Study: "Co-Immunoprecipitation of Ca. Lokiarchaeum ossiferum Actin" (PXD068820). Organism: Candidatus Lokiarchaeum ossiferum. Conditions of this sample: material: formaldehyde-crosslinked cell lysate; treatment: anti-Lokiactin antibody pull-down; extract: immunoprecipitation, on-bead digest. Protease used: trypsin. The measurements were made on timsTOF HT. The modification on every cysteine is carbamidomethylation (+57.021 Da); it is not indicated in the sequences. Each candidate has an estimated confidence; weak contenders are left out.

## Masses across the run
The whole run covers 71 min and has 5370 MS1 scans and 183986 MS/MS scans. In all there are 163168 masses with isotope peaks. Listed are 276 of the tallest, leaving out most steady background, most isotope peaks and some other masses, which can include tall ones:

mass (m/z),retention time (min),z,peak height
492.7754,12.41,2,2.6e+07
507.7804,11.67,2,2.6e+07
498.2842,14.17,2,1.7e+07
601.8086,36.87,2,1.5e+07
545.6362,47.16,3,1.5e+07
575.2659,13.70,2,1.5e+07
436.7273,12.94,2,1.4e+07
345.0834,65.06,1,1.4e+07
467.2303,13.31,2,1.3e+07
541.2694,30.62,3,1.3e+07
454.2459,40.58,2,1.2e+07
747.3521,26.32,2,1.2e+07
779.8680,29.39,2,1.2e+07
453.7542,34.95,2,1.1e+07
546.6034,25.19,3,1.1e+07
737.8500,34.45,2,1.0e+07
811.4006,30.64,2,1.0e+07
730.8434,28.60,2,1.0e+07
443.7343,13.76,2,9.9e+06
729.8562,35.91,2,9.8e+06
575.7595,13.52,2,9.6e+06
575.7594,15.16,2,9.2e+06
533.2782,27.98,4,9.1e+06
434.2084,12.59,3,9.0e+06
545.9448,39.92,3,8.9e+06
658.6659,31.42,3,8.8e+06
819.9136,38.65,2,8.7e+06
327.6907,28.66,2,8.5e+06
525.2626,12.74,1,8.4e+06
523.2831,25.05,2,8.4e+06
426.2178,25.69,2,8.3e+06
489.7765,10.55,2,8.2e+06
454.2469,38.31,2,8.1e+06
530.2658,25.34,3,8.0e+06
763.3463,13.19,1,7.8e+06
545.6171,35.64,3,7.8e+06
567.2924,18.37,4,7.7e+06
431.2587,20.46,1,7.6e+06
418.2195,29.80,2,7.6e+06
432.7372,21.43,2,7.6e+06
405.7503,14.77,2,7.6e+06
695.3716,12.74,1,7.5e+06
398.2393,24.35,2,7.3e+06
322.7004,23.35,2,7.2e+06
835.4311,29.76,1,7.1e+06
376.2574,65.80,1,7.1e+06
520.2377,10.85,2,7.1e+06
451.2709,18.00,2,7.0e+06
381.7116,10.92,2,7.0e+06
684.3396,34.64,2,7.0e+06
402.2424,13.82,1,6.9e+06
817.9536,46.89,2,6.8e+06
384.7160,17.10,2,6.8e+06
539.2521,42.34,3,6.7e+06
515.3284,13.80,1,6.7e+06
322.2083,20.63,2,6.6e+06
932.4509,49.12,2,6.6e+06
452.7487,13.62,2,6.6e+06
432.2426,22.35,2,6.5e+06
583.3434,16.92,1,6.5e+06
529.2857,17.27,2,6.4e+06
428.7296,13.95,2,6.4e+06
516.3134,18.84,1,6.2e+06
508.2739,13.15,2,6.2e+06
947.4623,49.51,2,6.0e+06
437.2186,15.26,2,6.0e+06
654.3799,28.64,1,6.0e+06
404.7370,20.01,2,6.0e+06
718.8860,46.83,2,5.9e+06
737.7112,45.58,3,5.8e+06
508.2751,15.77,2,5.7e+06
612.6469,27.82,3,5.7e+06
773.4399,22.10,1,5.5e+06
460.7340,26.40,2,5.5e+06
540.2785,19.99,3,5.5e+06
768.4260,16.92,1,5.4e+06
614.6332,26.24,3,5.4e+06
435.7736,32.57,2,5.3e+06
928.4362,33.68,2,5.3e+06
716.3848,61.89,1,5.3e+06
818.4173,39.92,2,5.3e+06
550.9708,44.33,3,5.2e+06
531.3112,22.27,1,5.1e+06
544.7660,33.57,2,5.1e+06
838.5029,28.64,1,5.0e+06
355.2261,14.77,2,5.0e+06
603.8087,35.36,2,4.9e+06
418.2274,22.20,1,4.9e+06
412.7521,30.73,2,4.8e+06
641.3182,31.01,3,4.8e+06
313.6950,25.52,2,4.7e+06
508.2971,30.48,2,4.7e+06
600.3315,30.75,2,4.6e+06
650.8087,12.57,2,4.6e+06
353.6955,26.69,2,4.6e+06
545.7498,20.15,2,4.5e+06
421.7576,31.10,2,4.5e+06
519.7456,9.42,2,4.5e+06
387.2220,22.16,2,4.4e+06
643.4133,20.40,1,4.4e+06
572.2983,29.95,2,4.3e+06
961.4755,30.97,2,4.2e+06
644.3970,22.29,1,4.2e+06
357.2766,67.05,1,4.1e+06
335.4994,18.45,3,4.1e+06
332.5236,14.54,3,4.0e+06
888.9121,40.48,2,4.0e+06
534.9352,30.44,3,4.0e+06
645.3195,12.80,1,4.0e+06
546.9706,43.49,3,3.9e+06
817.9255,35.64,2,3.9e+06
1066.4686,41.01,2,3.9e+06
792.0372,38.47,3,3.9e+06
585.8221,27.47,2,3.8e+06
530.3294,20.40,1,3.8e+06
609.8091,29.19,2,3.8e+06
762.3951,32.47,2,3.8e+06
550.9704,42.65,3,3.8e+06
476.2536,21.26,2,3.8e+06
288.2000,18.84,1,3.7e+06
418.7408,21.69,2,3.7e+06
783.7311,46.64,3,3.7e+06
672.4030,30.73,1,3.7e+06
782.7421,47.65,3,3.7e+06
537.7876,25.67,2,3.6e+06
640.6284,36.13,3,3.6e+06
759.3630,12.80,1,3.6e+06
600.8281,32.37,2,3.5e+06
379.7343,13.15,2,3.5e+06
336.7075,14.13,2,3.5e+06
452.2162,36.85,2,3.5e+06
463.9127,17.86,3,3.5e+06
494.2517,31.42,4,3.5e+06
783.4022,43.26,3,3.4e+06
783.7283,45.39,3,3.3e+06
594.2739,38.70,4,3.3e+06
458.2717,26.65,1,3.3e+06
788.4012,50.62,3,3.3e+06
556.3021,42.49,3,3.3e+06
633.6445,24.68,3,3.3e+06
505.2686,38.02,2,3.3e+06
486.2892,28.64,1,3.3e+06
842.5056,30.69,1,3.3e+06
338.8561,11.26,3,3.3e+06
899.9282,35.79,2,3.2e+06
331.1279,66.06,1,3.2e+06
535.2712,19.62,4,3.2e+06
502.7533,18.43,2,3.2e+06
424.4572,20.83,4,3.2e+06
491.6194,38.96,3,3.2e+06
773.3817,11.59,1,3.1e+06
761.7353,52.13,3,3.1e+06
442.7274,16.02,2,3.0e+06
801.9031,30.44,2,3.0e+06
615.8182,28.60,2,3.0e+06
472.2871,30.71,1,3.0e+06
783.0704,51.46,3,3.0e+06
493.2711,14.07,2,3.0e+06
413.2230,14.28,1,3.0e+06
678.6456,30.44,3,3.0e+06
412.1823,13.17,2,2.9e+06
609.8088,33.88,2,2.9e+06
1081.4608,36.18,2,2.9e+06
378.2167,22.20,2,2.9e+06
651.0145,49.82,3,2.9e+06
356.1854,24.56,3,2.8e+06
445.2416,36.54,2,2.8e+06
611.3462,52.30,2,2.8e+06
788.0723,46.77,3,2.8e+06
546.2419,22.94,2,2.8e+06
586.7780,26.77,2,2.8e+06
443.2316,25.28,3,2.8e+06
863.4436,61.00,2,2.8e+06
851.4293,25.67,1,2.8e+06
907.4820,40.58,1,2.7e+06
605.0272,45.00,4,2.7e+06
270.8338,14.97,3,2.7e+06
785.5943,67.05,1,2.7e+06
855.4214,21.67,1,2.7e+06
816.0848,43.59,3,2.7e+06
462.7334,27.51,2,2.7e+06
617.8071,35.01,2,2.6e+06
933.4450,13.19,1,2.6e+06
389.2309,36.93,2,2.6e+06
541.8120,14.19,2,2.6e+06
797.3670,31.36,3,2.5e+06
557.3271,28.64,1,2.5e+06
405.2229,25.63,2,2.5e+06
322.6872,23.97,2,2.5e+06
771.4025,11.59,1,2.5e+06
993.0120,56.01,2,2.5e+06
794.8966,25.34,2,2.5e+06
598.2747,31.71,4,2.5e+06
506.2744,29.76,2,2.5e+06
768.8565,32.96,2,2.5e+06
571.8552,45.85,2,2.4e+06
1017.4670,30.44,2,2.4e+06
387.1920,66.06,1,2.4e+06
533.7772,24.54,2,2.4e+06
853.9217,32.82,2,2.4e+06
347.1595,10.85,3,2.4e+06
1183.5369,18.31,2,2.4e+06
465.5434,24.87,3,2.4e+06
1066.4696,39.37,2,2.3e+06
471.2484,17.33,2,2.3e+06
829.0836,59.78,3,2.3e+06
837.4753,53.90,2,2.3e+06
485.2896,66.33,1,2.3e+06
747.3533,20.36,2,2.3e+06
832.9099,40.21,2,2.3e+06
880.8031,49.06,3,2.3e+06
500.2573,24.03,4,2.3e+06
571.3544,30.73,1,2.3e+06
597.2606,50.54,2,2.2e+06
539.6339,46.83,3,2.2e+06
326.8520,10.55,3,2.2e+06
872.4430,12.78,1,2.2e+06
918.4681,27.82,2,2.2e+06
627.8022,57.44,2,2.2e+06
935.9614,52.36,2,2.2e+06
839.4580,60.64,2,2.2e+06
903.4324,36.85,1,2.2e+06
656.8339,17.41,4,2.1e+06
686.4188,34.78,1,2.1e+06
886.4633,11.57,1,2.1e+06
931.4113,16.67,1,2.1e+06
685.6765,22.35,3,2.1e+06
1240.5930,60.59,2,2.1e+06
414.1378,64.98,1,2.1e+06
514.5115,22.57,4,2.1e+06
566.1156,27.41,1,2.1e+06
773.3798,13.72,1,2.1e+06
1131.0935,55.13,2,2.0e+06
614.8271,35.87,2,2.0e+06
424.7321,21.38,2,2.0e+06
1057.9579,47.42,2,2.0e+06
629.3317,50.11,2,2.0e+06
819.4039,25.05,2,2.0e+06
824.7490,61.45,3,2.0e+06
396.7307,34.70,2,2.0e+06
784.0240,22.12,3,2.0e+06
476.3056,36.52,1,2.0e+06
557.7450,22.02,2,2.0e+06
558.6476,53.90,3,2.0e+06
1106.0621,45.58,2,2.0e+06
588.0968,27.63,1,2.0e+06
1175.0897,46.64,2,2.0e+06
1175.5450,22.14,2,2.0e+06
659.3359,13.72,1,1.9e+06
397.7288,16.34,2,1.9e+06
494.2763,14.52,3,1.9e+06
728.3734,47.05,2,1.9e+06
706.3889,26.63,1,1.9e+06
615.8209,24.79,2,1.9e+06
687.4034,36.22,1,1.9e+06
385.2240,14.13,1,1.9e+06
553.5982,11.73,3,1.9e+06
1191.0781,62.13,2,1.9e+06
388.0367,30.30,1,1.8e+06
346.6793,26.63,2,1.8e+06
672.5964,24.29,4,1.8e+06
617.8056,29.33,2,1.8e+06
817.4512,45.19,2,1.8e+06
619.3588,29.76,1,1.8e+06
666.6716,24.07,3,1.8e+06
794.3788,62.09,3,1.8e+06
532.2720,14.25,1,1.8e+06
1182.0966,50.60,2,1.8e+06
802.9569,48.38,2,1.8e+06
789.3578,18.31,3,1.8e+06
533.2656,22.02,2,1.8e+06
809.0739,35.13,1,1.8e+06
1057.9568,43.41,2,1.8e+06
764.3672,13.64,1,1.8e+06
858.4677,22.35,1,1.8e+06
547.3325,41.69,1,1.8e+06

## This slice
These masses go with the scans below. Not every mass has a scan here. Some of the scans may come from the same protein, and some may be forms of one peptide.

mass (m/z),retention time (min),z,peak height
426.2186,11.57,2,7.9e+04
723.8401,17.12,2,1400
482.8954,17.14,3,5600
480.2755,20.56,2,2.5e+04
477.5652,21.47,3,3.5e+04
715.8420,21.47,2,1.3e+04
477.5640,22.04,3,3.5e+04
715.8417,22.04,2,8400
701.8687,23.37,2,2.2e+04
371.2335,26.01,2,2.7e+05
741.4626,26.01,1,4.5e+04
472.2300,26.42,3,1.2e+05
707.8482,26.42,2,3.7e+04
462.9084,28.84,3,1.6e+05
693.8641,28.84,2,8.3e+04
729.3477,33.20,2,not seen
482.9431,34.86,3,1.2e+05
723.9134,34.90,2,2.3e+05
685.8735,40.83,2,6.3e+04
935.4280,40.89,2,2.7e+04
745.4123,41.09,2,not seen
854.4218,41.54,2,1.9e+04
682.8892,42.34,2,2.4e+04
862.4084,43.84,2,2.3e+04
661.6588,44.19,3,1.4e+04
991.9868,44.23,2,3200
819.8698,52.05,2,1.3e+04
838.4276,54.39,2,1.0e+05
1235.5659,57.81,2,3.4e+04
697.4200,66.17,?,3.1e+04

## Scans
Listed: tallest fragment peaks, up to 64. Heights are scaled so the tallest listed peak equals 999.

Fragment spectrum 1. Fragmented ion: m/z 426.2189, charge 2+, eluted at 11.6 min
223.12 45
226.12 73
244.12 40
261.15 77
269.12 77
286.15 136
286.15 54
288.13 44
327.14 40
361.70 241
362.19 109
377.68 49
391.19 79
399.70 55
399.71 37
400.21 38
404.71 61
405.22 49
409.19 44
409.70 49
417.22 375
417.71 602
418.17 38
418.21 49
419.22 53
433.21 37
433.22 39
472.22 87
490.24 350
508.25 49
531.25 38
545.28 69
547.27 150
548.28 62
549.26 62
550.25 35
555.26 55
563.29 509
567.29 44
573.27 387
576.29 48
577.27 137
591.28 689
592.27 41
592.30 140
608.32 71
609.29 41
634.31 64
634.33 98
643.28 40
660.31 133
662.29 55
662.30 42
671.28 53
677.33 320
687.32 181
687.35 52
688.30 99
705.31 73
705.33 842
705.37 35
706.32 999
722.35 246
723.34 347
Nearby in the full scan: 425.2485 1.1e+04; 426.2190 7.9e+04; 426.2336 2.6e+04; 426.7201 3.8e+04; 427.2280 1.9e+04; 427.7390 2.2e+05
Peptide: ERFGTNK (80%)
Peak annotations:
261.15	y2
269.12	b2-NH3
286.15	b2
361.70	y6(2+)
405.22	a3
417.22	p-H2O(2+)
417.71	p-NH3(2+)
419.22	y4
433.22	b3
490.24	b4
548.28	y5-H2O
549.26	y5-NH3
563.29	a5
573.27	b5-H2O
591.28	b5
677.33	a6
687.32	b6-H2O
688.30	b6-NH3
705.33	b6
705.37	y6-NH3

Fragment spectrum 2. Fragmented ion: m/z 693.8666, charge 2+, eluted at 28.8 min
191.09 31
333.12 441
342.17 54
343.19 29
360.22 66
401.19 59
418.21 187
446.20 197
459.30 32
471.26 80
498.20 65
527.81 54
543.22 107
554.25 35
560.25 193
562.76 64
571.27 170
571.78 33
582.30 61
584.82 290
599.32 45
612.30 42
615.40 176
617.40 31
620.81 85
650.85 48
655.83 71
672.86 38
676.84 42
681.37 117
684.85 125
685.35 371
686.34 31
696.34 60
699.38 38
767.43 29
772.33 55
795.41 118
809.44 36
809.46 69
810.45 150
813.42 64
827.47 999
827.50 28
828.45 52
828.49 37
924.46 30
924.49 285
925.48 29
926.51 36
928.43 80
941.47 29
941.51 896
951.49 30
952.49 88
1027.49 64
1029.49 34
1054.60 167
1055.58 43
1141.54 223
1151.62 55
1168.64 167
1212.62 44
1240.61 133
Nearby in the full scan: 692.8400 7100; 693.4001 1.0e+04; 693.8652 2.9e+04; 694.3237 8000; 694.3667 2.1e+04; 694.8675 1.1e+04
Peptide: SMNINPDRVNVK (99%)
Peak annotations:
191.09	a2
333.12	b3
342.17	internal NIN
343.19	y3-NH3
418.21	a4
446.20	b4
459.30	y4
471.26	y8(2+)
527.81	y9(2+)
543.22	b5-NH3
560.25	b5
562.76	b10-NH3(2+)
571.27	b10(2+)
582.30	internal PDRVN
584.82	y10(2+)
615.40	y5
620.81	b11(2+)
681.37	internal PDRVNV
684.85	p-H2O(2+)
685.35	p-NH3(2+)
772.33	b7
809.46	y7-H2O
810.45	y7-NH3
827.47	y7
924.49	y8-NH3
928.43	b8
941.51	y8
1027.49	b9
1054.60	y9
1141.54	b10
1151.62	y10-NH3
1168.64	y10
1240.61	b11

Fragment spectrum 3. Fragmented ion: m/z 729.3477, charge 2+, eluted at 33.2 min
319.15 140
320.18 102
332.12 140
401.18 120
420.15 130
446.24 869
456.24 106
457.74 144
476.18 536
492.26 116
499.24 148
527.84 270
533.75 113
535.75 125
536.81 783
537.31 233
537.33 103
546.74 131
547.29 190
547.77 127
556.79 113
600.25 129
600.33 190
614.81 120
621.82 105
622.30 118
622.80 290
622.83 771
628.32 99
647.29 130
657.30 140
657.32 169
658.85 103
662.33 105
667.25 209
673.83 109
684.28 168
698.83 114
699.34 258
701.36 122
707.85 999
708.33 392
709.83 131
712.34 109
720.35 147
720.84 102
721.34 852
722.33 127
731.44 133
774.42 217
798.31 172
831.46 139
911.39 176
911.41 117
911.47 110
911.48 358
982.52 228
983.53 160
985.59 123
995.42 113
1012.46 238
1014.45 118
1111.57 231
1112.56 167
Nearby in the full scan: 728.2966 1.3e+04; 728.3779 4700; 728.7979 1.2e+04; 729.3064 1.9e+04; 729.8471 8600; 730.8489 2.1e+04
Peptide: (carb)-TAMEAHNITPMAK (85%)
Peak annotations:
319.15	a3
401.18	internal TPMA
446.24	y4
456.24	y8(2+)
476.18	b4
546.74	b10-NH3(2+)
547.29	y5
547.77	y10-NH3(2+)
647.29	b12-H2O(2+)
657.32	y12(2+)
684.28	b6
720.35	p-H2O(2+)
720.84	p-NH3(2+)
774.42	y7
798.31	b7
911.41	b8
911.48	y8
982.52	y9
995.42	b9-NH3
1012.46	b9
1111.57	y10

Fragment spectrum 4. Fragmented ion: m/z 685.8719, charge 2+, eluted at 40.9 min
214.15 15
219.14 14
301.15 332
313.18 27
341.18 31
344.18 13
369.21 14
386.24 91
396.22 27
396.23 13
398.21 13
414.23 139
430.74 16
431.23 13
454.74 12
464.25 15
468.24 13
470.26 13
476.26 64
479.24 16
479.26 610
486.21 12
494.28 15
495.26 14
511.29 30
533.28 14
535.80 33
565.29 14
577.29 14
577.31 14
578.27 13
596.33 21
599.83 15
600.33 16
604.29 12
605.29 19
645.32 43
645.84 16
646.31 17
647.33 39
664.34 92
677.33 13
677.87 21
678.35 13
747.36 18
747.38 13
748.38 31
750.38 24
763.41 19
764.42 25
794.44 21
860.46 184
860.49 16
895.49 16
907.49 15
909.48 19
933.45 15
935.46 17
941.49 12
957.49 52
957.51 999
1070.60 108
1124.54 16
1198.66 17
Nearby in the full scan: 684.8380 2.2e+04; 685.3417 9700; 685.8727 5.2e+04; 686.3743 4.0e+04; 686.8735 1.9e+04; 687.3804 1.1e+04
Peptide: TAQLPPVSTPGFR (99%)
Peak annotations:
301.15	b3
313.18	internal AQL
386.24	a4
396.23	b4-H2O
414.23	b4
430.74	y8(2+)
470.26	y9-H2O(2+)
476.26	y4
479.26	y9(2+)
511.29	b5
535.80	y10(2+)
577.31	y5
599.83	y11(2+)
600.33	y11(2+)+i
664.34	y6
763.41	y7
794.44	b8
860.46	y8
895.49	b9
957.51	y9
1070.60	y10
1198.66	y11

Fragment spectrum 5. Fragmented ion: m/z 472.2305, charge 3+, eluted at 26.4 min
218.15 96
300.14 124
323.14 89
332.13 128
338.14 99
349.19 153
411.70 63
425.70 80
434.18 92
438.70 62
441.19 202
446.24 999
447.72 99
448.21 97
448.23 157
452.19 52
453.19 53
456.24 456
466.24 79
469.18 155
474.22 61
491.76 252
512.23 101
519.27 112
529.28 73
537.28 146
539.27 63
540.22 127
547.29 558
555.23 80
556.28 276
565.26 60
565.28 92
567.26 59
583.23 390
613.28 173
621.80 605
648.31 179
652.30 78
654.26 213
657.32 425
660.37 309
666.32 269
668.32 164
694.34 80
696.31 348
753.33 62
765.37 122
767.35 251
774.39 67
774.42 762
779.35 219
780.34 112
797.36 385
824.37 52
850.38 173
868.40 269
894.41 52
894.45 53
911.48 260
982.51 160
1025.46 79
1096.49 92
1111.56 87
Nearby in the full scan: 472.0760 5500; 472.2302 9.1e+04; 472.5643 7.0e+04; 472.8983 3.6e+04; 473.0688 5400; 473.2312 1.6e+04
Against scan 3, this peptide measures about 43.01 Da lighter. The peaks in common include that scan's y4, y5, y7, y8, y8(2+), y9, y10 and y12(2+). Shifted by that mass: scan 3's b8 to 868.40.
Peptide: TAMEAHNITPMAK (99%)
Peak annotations:
218.15	y2
300.14	internal PMA
332.13	internal AME
338.14	internal EAH
349.19	y3
425.70	b8-H2O(2+)
446.24	y4
452.19	internal EAHN
456.24	y8(2+)
466.24	internal HNIT
491.76	y9(2+)
529.28	y5-H2O
547.29	y5
556.28	y10(2+)
613.28	y11-NH3(2+)
621.80	y11(2+)
648.31	y12-H2O(2+)
657.32	y12(2+)
660.37	y6
774.42	y7
850.38	b8-H2O
868.40	b8
894.45	y8-NH3
911.48	y8
982.51	y9
1111.56	y10

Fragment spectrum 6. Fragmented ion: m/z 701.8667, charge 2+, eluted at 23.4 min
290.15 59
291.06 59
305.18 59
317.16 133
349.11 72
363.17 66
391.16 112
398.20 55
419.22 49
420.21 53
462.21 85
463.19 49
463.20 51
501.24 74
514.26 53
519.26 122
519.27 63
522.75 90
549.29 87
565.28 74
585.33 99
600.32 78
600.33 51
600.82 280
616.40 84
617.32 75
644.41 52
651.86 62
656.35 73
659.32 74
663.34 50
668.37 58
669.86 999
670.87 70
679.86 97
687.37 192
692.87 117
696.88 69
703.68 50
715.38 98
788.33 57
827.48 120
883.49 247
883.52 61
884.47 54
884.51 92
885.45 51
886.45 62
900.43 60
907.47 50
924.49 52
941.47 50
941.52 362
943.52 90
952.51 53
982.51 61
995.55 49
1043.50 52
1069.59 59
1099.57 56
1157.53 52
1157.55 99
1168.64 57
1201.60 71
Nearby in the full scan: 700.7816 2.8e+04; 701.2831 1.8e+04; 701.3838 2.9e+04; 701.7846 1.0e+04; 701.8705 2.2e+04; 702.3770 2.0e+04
Against scan 2, this peptide measures about 16.00 Da heavier. Shared peaks include scan 2's y7, y8 and y10. Shifted by that mass: that scan's b3 to 349.11, b4 to 462.21, b7 to 788.33, b9 to 1043.50, b10 to 1157.53.
Peptide: SM(ox)NINPDRVNVK (99%)
Peak annotations:
349.11	b3
398.20	b4-CH4SO
462.21	b4
669.86	p-CH4SO(2+)
692.87	p-H2O(2+)
788.33	b7
827.48	y7
924.49	y8-NH3
941.52	y8
1043.50	b9
1157.53	b10
1168.64	y10
Apparently also in the isolation window: TTMGKPVPVADTGK, 2+, precursor 701.37. Ions: y3 305.18, y4 420.21, b5 519.26, y7 687.37, b7 715.38, y9 883.49

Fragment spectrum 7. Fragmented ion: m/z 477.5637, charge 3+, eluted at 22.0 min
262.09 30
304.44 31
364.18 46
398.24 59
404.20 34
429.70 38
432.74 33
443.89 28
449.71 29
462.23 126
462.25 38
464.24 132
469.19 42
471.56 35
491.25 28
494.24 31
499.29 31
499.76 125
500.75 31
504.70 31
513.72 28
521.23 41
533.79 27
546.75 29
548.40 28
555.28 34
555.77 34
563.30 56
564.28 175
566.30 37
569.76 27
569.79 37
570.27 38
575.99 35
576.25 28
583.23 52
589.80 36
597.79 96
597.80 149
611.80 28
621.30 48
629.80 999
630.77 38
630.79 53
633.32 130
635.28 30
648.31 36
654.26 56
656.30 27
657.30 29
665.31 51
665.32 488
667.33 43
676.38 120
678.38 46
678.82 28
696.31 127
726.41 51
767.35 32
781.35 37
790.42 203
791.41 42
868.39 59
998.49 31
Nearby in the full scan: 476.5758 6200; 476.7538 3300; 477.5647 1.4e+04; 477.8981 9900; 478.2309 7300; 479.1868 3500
Against scan 5, the neutral mass is about 16.00 Da heavier. The peaks in common include that scan's b8. Shifted by that mass, divided by the ion's charge: that scan's y4 to 462.23, y5 to 563.30, y6 to 676.38, y7 to 790.42, y8(2+) to 464.24.
Peptide: TAMEAHNITPM(ox)AK (99%)
Peak annotations:
398.24	y4-CH4SO
443.89	y12(3+)
462.23	y4
464.24	y8(2+)
469.19	internal MEAH
471.56	p-H2O(3+)
491.25	y9-NH3(2+)
499.76	y9(2+)
555.28	y10-H2O(2+)
555.77	y10-NH3(2+)
563.30	y5
564.28	y10(2+)
597.80	y11-CH4SO(2+)
621.30	y11-NH3(2+)
629.80	y11(2+)
633.32	y12-CH4SO(2+)
656.30	y12-H2O(2+)
665.32	y12(2+)
676.38	y6
790.42	y7
868.39	b8
998.49	y9

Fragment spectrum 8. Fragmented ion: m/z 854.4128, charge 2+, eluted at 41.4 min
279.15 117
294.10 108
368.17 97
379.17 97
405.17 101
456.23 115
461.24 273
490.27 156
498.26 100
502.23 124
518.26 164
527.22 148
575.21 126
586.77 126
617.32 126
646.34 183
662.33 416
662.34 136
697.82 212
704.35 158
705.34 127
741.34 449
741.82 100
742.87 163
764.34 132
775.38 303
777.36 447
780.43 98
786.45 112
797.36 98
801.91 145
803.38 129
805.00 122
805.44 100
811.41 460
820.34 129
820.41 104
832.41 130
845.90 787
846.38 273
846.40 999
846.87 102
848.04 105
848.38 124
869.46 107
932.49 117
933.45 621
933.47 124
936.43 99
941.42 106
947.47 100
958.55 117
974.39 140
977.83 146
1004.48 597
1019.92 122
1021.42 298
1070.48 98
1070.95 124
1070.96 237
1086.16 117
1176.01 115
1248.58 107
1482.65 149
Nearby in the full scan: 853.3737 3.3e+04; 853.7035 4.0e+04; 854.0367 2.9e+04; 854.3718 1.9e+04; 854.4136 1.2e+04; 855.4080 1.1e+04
Peptide: IISM(ox)GWAGVDPSVM(ox)GR (99%)
Peak annotations:
379.17	y3
461.24	b4
490.27	a5
518.26	b5
662.33	y6
697.82	y13(2+)
704.35	b6
741.34	y14(2+)
775.38	b7
777.36	y7
832.41	b8
845.90	p-NH3(2+)
846.40	p-NH3(2+)+i
933.45	y9
1004.48	y10

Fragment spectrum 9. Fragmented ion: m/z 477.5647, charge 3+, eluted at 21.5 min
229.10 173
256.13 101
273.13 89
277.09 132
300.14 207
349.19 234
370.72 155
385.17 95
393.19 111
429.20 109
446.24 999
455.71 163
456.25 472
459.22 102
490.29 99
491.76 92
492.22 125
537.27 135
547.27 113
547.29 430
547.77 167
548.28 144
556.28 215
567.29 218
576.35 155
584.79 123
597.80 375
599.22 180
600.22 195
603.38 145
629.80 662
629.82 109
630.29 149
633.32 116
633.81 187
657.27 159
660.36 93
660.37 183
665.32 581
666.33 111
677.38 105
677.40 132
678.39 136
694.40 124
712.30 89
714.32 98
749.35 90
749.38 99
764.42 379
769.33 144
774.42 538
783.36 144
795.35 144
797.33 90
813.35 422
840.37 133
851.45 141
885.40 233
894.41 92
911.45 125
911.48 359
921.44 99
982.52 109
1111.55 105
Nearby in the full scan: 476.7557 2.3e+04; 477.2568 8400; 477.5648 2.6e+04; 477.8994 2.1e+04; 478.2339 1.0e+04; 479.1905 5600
Relative to scan 5, the neutral mass is about 16.00 Da heavier. The peaks in common include that scan's y6, y7, y8, y8(2+), y9, y9(2+), y10 and y10(2+). Shifted by that mass, divided by the ion's charge: that scan's y11(2+) to 629.80, y12(2+) to 665.32.
Peptide: TAM(ox)EAHNITPMAK (99%)
Peak annotations:
256.13	b3-CH4SO
277.09	internal M(ox)E
300.14	internal PMA
349.19	y3
446.24	y4
456.25	y8(2+)
491.76	y9(2+)
547.27	y10-H2O(2+)
547.29	y5
547.77	y10-NH3(2+)
556.28	y10(2+)
597.80	y11-CH4SO(2+)
629.80	y11(2+)
633.32	y12-CH4SO(2+)
657.27	b6
660.37	y6
665.32	y12(2+)
774.42	y7
911.48	y8
982.52	y9
1111.55	y10

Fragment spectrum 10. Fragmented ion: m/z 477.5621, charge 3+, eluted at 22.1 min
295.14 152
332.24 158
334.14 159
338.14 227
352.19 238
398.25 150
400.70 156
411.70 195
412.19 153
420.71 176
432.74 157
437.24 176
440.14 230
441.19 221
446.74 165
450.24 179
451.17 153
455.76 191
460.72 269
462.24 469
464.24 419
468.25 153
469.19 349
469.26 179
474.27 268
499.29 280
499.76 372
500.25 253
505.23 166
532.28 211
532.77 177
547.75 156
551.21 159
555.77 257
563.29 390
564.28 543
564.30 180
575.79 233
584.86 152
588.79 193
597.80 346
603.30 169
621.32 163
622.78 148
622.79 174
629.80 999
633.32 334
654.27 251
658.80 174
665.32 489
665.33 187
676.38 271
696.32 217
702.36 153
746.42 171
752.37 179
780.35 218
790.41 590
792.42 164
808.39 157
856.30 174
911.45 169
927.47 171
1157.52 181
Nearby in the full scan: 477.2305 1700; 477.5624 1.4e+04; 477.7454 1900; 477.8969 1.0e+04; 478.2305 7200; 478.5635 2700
The same precursor as scan 7 and at about the same time. Shared peaks include that scan's y5, y6, y7, y8(2+), y9(2+), y10(2+), y11(2+) and y12(2+).
Peptide: TAMEAHNITPM(ox)AK (99%)
Peak annotations:
338.14	internal EAH
462.24	y4
464.24	y8(2+)
469.19	internal MEAH
499.29	y5-CH4SO
499.76	y9(2+)
532.28	y10-CH4SO(2+)
555.77	y10-NH3(2+)
563.29	y5
564.28	y10(2+)
597.80	y11-CH4SO(2+)
629.80	y11(2+)
633.32	y12-CH4SO(2+)
665.32	y12(2+)
676.38	y6
790.41	y7
927.47	y8

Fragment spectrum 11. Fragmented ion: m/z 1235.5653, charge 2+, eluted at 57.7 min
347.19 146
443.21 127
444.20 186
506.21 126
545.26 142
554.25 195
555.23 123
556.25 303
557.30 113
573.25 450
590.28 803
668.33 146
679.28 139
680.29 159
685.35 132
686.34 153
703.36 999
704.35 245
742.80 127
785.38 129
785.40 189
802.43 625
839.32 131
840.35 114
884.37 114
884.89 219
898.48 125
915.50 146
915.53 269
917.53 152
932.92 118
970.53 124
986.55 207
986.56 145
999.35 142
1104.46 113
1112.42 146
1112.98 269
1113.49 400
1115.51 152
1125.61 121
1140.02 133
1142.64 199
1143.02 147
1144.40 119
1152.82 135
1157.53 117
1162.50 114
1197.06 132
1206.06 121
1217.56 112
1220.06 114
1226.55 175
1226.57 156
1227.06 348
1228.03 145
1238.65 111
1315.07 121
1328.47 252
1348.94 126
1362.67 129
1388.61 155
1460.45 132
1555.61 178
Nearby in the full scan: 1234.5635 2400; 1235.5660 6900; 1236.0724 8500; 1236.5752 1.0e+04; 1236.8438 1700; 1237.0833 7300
Peptide: YGCANLCCGSGQGVALVIENTNL (90%)
Peak annotations:
347.19	y3
444.20	y4-NH3
573.25	y5-NH3
590.28	y5
679.28	b6
685.35	y6-H2O
686.34	y6-NH3
703.36	y6
785.40	y7-NH3
802.43	y7
839.32	b7
898.48	y8-NH3
915.53	y8
986.55	y9
999.35	b8
1125.61	y11-NH3
1142.64	y11
1226.55	p-H2O(2+)
1227.06	p-NH3(2+)
1328.47	b12
1555.61	b15

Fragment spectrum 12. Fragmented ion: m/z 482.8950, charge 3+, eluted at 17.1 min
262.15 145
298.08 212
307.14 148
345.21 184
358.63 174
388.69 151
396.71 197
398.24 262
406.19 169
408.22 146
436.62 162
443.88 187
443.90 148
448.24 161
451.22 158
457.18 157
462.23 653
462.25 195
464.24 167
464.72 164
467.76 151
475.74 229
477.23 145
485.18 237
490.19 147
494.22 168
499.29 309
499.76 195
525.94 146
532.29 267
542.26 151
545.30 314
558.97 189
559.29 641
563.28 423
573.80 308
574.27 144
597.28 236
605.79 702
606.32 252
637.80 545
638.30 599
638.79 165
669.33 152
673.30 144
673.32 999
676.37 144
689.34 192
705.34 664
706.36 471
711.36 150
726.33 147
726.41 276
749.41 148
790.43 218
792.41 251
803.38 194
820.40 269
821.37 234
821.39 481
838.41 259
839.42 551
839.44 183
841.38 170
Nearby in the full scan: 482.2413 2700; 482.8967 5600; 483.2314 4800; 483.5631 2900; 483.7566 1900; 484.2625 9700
Relative to scan 9, this peptide measures about 15.99 Da heavier. Moved by the same mass, divided by the ion's charge: that scan's y4 to 462.23, y5 to 563.28, y6 to 676.37, y8(2+) to 464.24, y9(2+) to 499.76.
Peptide: TAM(ox)EAHNITPM(ox)AK (99%)
Peak annotations:
398.24	y4-CH4SO
462.23	y4
464.24	y8(2+)
467.76	y9-CH4SO(2+)
499.29	y5-CH4SO
499.76	y9(2+)
563.28	y5
605.79	y11-CH4SO(2+)
637.80	y11(2+)
638.30	y11(2+)+i
673.32	y12(2+)
676.37	y6
726.41	y7-CH4SO
820.40	b8-CH4SO

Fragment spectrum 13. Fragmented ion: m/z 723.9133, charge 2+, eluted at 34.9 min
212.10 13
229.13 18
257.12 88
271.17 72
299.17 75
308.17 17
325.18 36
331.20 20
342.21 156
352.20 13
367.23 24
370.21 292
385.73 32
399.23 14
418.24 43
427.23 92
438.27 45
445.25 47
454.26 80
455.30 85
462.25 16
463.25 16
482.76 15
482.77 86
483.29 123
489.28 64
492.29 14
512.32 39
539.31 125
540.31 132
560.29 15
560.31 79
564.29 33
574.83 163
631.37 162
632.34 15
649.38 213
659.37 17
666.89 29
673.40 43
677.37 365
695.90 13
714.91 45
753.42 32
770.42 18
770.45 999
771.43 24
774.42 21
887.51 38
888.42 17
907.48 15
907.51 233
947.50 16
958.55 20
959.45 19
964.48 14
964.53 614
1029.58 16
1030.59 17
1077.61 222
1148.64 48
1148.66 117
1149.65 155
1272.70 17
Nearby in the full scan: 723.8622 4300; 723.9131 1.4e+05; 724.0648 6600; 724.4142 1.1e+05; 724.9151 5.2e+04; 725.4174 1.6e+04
Peptide: GGAIAIGHPLAASGVR (99%)
Peak annotations:
299.17	b4
308.17	internal IGH
331.20	y3
342.21	a5
352.20	b5-H2O
370.21	b5
385.73	y8(2+)
418.24	y4
445.25	y9-H2O(2+)
454.26	y9(2+)
455.30	a6
482.77	y10(2+)
483.29	b6
489.28	y5
512.32	a7
539.31	y11(2+)
540.31	b7
560.31	y6
574.83	y12(2+)
631.37	y13(2+)
649.38	a8
666.89	y14(2+)
673.40	y7
677.37	b8
714.91	p-H2O(2+)
753.42	y8-NH3
770.45	y8
774.42	b9
887.51	b10
907.51	y9
947.50	y10-NH3
958.55	b11
964.53	y10
1029.58	b12
1030.59	b12+i
1077.61	y11
1148.66	y12
1272.70	b15

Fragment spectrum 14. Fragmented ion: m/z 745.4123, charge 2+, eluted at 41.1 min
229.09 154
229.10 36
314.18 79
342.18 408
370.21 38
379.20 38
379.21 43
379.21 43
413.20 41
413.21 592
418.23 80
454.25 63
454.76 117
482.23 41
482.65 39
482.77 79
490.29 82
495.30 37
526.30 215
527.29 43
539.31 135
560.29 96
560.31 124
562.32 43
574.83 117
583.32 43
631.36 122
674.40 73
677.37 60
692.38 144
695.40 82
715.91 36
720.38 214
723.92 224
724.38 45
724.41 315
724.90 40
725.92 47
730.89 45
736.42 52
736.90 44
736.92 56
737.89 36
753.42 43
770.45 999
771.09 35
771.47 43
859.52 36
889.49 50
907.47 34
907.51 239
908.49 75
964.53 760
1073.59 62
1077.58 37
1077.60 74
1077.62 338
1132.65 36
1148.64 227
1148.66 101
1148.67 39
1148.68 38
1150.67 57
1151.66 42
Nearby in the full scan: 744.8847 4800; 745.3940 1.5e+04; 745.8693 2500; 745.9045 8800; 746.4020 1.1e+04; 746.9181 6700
Against scan 13, this peptide measures about 43.00 Da heavier. Recurring here: scan 13's y9, y10, y10(2+), y11, y11(2+), y12, y12(2+) and y13(2+). Shifted by that mass: scan 13's b4 to 342.18, b5 to 413.21, b6 to 526.30, b7 to 583.32, b8 to 720.38.
Peptide: (carb)-GGAIAIGHPLAASGVR (90%)
Peak annotations:
229.09	b3
314.18	y3-NH3
342.18	b4
379.21	internal AIGH
413.21	b5
418.23	y4
482.77	y10(2+)
526.30	b6
539.31	y11(2+)
560.31	y6
574.83	y12(2+)
583.32	b7
631.36	y13(2+)
692.38	a8
695.40	y15(2+)
720.38	b8
736.42	p-H2O(2+)
736.90	p-NH3(2+)
736.92	p-H2O(2+)+i
753.42	y8-NH3
770.45	y8
889.49	y9-H2O
907.51	y9
964.53	y10
1077.62	y11
1148.66	y12

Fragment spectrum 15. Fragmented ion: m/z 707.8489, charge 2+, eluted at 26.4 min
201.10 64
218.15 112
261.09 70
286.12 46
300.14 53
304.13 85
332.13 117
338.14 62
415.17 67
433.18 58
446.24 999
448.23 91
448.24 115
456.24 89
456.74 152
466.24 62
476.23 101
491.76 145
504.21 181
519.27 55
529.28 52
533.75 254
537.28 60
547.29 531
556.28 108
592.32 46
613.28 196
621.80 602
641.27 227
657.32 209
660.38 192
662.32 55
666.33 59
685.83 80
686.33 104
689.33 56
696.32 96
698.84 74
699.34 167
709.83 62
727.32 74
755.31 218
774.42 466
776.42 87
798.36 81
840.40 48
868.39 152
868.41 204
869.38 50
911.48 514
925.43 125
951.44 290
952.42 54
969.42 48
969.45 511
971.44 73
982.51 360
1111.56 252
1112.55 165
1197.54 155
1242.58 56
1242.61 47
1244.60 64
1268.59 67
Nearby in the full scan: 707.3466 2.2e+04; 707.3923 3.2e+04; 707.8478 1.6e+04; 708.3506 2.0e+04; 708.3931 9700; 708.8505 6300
Same neutral mass as scan 5, at another charge and at about the same time. The peaks in common include scan 5's y8, y8(2+), y9, y9(2+), y10, y10(2+), y11(2+) and y12(2+).
Peptide: TAMEAHNITPMAK (99%)
Peak annotations:
218.15	y2
261.09	internal ME
286.12	b3-H2O
300.14	internal PMA
304.13	b3
332.13	internal AME
415.17	b4-H2O
433.18	b4
446.24	y4
456.24	y8(2+)
466.24	internal HNIT
476.23	b9-H2O(2+)
491.76	y9(2+)
504.21	b5
529.28	y5-H2O
533.75	b10(2+)
547.29	y5
556.28	y10(2+)
613.28	a6
621.80	y11(2+)
641.27	b6
657.32	y12(2+)
660.38	y6
698.84	p-H2O(2+)
699.34	p-NH3(2+)
755.31	b7
774.42	y7
840.40	a8
868.39	b8
911.48	y8
951.44	b9-H2O
952.42	b9-NH3
969.45	b9
982.51	y9
1111.56	y10
1197.54	b11
1242.61	y11
1268.59	b12

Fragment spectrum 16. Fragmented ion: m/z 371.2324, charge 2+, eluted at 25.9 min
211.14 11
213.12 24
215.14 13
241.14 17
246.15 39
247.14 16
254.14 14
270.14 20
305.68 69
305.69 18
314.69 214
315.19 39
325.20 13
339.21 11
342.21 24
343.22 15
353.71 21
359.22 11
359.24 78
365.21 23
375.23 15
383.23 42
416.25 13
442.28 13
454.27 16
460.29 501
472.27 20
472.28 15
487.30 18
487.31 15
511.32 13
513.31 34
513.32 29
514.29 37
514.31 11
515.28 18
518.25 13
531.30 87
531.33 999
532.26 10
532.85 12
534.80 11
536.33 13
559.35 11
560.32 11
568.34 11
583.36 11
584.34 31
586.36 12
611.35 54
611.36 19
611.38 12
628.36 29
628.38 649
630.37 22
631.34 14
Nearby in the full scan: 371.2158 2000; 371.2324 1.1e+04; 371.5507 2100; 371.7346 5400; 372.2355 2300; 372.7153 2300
Peptide: LPATLAR (99%)
Peak annotations:
211.14	b2
215.14	internal TL
246.15	y2
305.69	y6-H2O(2+)
314.69	y6(2+)
342.21	y3-NH3
359.24	y3
383.23	b4
442.28	y4-H2O
460.29	y4
513.31	y5-H2O
514.29	y5-NH3
531.33	y5
611.35	y6-NH3
628.38	y6

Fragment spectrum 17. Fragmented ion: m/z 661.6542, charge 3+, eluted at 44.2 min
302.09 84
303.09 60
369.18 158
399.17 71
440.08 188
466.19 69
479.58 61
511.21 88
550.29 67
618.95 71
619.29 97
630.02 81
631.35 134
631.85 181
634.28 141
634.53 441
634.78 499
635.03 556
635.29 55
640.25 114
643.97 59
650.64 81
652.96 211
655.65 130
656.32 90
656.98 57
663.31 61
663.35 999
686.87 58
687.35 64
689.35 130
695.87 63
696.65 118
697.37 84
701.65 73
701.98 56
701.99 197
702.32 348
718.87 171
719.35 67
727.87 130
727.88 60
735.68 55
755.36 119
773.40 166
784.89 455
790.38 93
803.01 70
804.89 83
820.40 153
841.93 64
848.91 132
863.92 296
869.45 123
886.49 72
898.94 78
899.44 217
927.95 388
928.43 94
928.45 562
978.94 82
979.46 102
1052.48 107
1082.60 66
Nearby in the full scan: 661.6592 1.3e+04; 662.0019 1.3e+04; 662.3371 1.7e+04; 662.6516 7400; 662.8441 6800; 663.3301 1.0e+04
Peptide: EGDLNEPM(ox)LVEHDLSIR (90%)
Peak annotations:
302.09	b3
511.21	b5-H2O
640.25	b6-H2O
655.65	p-H2O(3+)
663.35	y11(2+)
695.87	y12-CH4SO(2+)
718.87	y12-H2O(2+)
719.35	y12-NH3(2+)
727.87	y12(2+)
784.89	y13(2+)
869.45	y7
898.94	y15(2+)

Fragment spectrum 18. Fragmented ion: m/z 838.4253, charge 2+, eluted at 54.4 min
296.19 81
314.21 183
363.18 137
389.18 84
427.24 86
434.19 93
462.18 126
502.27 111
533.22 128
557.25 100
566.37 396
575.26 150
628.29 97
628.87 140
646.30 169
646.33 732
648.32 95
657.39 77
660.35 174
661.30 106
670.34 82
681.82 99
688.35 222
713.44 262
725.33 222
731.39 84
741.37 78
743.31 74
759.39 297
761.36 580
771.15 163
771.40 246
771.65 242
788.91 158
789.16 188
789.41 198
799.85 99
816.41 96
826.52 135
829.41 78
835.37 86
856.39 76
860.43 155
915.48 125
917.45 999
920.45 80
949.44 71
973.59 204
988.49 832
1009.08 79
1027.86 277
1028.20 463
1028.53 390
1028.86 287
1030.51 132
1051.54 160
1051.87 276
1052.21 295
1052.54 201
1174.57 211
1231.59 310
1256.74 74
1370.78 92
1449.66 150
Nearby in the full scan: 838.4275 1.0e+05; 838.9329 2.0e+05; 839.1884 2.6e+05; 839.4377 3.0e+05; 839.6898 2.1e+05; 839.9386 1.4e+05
Peptide: IISMGWAGVDPSVMGR (99%)
Peak annotations:
296.19	b3-H2O
314.21	b3
363.18	y3
389.18	internal ISMG
427.24	b4-H2O
462.18	internal SMGW
502.27	b5
646.33	y6
660.35	a6
670.34	b6-H2O
681.82	y13(2+)
688.35	b6
725.33	y14(2+)
731.39	a7
741.37	b7-H2O
759.39	b7
761.36	y7
816.41	b8
829.41	p-H2O(2+)
860.43	y8
915.48	b9
917.45	y9
988.49	y10
1030.51	b10
1174.57	y11
1231.59	y12
1449.66	y14

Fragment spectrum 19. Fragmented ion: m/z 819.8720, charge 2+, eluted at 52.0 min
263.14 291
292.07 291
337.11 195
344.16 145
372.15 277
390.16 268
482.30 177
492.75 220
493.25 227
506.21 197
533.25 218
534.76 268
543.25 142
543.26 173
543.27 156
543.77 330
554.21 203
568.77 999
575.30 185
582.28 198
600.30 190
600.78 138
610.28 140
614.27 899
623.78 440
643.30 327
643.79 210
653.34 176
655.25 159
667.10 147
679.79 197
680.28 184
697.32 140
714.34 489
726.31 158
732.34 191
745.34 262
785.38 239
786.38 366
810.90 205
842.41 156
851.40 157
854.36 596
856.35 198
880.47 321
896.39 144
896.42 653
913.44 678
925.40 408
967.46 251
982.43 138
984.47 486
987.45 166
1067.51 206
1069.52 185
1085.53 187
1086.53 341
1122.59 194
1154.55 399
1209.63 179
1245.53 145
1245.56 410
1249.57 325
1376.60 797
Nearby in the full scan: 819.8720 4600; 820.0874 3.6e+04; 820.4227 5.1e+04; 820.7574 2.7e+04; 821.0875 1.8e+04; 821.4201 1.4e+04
Peptide: AGSSSPLNAGAATCMLM (99%)
Peak annotations:
263.14	y2
372.15	b5-H2O
390.16	b5
554.21	y4
582.28	b7-H2O
600.30	b7
655.25	y5
697.32	b8-NH3
714.34	b8
726.31	y6
785.38	b9
842.41	b10
854.36	y8
896.42	b11-NH3
913.44	b11
925.40	y9
967.46	b12-NH3
984.47	b12
1067.51	b13-H2O
1085.53	b13
1245.56	b14
1249.57	y12
1376.60	b15

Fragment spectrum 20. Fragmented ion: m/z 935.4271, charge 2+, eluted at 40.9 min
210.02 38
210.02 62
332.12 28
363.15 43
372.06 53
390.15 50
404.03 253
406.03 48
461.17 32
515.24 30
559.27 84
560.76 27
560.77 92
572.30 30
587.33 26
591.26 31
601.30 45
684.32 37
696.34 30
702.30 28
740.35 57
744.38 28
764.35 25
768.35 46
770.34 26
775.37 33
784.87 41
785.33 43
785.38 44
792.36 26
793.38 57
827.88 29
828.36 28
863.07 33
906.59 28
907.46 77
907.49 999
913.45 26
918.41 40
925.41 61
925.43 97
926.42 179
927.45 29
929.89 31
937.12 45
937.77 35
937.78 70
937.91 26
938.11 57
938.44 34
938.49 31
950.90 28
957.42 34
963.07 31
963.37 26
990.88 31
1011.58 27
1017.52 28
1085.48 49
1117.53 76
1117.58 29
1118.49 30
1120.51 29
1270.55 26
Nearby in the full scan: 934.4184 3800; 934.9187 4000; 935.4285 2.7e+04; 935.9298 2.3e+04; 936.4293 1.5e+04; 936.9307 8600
Compared with scan 19, this peptide measures about 231.11 Da heavier. The peaks in common include scan 19's b9 and b11. Shifted by that mass: scan 19's y4 to 785.33 (y6 here), y6 to 957.42 (y8 here), y8 to 1085.48 (y10 here).
Peptide: AGSSSPLNAGAATCMLM(ox)SK (50%) or AGSSSPLNAGAATCM(ox)LMSK (35%)
Localization is not certain.
Peak annotations under the best match:
696.34	b8-H2O
768.35	b9-NH3
775.37	y15-H2O(2+)
785.33	y6
785.38	b9
827.88	y16(2+)
913.45	b11
926.42	p-H2O(2+)
957.42	y8
1085.48	y10
1270.55	y12

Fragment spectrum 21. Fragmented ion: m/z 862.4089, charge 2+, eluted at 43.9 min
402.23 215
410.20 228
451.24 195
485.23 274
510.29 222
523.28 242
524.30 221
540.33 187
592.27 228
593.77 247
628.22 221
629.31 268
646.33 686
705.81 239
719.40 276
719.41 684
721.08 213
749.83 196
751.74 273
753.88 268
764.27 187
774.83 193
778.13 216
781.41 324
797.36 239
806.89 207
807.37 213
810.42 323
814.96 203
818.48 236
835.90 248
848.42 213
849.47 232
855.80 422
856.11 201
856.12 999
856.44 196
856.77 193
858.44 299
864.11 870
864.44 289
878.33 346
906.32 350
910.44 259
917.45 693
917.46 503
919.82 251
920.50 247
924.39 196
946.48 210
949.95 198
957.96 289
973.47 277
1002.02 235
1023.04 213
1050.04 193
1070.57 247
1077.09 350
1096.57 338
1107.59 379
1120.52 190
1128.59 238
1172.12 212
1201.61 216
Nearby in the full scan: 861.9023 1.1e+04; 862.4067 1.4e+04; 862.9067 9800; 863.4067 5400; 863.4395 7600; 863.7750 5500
Peptide: no peptide assigned

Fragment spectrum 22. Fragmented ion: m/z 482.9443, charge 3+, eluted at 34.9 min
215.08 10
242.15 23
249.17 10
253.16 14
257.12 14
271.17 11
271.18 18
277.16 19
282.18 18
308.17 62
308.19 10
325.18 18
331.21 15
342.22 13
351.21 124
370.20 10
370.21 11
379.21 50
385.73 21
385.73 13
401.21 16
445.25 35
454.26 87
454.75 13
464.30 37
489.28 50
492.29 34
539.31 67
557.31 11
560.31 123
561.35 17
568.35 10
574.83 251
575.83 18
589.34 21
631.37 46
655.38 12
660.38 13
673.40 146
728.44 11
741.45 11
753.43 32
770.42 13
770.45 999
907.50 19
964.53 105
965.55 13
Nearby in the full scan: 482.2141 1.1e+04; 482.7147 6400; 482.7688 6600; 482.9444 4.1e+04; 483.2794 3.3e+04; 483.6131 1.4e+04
Same neutral mass as scan 13, in a different charge state and at about the same time. Shared peaks include that scan's y8, y8(2+), y9, y9(2+), y10, y11(2+), y12(2+) and y13(2+).
Peptide: GGAIAIGHPLAASGVR (99%)
Peak annotations:
242.15	internal GAI
308.17	internal IGH
331.21	y3
342.22	a5
370.21	b5
379.21	internal AIGH
385.73	y8(2+)
401.21	y4-NH3
445.25	y9-H2O(2+)
454.26	y9(2+)
489.28	y5
539.31	y11(2+)
560.31	y6
574.83	y12(2+)
631.37	y13(2+)
655.38	y7-H2O
673.40	y7
753.43	y8-NH3
770.45	y8
907.50	y9
964.53	y10

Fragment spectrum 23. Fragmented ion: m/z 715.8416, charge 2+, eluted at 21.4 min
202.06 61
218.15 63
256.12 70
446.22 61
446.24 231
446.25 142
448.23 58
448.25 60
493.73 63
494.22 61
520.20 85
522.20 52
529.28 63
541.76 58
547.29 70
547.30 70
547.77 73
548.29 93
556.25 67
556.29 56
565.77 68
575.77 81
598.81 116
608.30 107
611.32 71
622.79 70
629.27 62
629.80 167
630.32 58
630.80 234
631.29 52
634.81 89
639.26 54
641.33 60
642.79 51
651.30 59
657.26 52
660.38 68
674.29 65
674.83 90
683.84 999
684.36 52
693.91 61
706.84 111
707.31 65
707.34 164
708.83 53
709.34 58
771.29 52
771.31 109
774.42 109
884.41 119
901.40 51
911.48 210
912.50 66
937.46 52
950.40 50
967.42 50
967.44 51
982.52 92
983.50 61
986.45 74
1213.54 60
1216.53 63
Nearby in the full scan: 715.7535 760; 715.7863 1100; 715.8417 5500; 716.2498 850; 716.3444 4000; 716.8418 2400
Same neutral mass as scan 9, at another charge and at about the same time. Shared peaks include scan 9's y4, y5, y6, y7, y8, y9, y10(2+) and y11(2+).
Peptide: TAM(ox)EAHNITPMAK (99%)
Peak annotations:
218.15	y2
446.25	y4
529.28	y5-H2O
541.76	b10(2+)
547.29	y5
547.77	y10-NH3(2+)
556.29	y10(2+)
629.27	a6
629.80	y11(2+)
639.26	b6-H2O
642.79	b12(2+)
657.26	b6
660.38	y6
683.84	p-CH4SO(2+)
706.84	p-H2O(2+)
707.31	b7-CH4SO
707.34	p-H2O(2+)+i
771.31	b7
774.42	y7
884.41	b8
911.48	y8
967.42	b9-H2O
982.52	y9
1213.54	b11

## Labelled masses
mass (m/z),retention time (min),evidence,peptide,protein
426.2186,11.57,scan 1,ERFGTNK (uncertain),"3-ketoacyl-CoA thiolase (A0ABY6HRC0), if the peptide is right"
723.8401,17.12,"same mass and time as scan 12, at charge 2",TAM(ox)EAHNITPM(ox)AK,3-ketoacyl-CoA thiolase (A0ABY6HRC0)
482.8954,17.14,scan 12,TAM(ox)EAHNITPM(ox)AK,3-ketoacyl-CoA thiolase (A0ABY6HRC0)
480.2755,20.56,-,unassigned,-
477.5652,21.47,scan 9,TAM(ox)EAHNITPMAK,3-ketoacyl-CoA thiolase (A0ABY6HRC0)
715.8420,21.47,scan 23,TAM(ox)EAHNITPMAK,3-ketoacyl-CoA thiolase (A0ABY6HRC0)
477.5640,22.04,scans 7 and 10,TAMEAHNITPM(ox)AK,3-ketoacyl-CoA thiolase (A0ABY6HRC0)
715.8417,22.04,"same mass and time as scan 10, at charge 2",TAMEAHNITPM(ox)AK,3-ketoacyl-CoA thiolase (A0ABY6HRC0)
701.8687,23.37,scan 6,SM(ox)NINPDRVNVK,3-ketoacyl-CoA thiolase (A0ABY6HRC0)
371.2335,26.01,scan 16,LPATLAR,3-ketoacyl-CoA thiolase (A0ABY6HRC0)
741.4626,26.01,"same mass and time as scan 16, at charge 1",LPATLAR,3-ketoacyl-CoA thiolase (A0ABY6HRC0)
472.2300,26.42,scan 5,TAMEAHNITPMAK,3-ketoacyl-CoA thiolase (A0ABY6HRC0)
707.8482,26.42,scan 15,TAMEAHNITPMAK,3-ketoacyl-CoA thiolase (A0ABY6HRC0)
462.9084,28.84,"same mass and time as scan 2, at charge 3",SMNINPDRVNVK,3-ketoacyl-CoA thiolase (A0ABY6HRC0)
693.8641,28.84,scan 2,SMNINPDRVNVK,3-ketoacyl-CoA thiolase (A0ABY6HRC0)
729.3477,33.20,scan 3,(carb)-TAMEAHNITPMAK,3-ketoacyl-CoA thiolase (A0ABY6HRC0)
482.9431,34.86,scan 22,GGAIAIGHPLAASGVR,3-ketoacyl-CoA thiolase (A0ABY6HRC0)
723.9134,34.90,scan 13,GGAIAIGHPLAASGVR,3-ketoacyl-CoA thiolase (A0ABY6HRC0)
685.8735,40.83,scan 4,TAQLPPVSTPGFR,3-ketoacyl-CoA thiolase (A0ABY6HRC0)
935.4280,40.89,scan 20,AGSSSPLNAGAATCMLM(ox)SK (site uncertain),3-ketoacyl-CoA thiolase (A0ABY6HRC0)
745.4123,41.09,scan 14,(carb)-GGAIAIGHPLAASGVR,3-ketoacyl-CoA thiolase (A0ABY6HRC0)
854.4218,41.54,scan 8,IISM(ox)GWAGVDPSVM(ox)GR,3-ketoacyl-CoA thiolase (A0ABY6HRC0)
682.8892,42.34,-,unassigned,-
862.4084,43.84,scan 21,unassigned,-
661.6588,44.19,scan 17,EGDLNEPM(ox)LVEHDLSIR,3-ketoacyl-CoA thiolase (A0ABY6HRC0)
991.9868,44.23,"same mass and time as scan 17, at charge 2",EGDLNEPM(ox)LVEHDLSIR,3-ketoacyl-CoA thiolase (A0ABY6HRC0)
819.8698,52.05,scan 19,AGSSSPLNAGAATCMLM,3-ketoacyl-CoA thiolase (A0ABY6HRC0)
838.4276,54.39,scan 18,IISMGWAGVDPSVMGR,3-ketoacyl-CoA thiolase (A0ABY6HRC0)
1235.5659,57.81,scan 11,YGCANLCCGSGQGVALVIENTNL,3-ketoacyl-CoA thiolase (A0ABY6HRC0)
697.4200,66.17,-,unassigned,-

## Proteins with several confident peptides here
- Scans 2, 3, 4, 5, 6, 7, 8, 9, 10, 11, 12, 13, 14, 15, 16, 17, 18, 19, 20, 22 and 23: 10 peptides of 3-ketoacyl-CoA thiolase (NEF87_001314, A0ABY6HRC0). These scans cover residues 224-240, 248-260, 286-333, 372-406 and 415-437 of its 437 residues. Scan 1 may belong here too.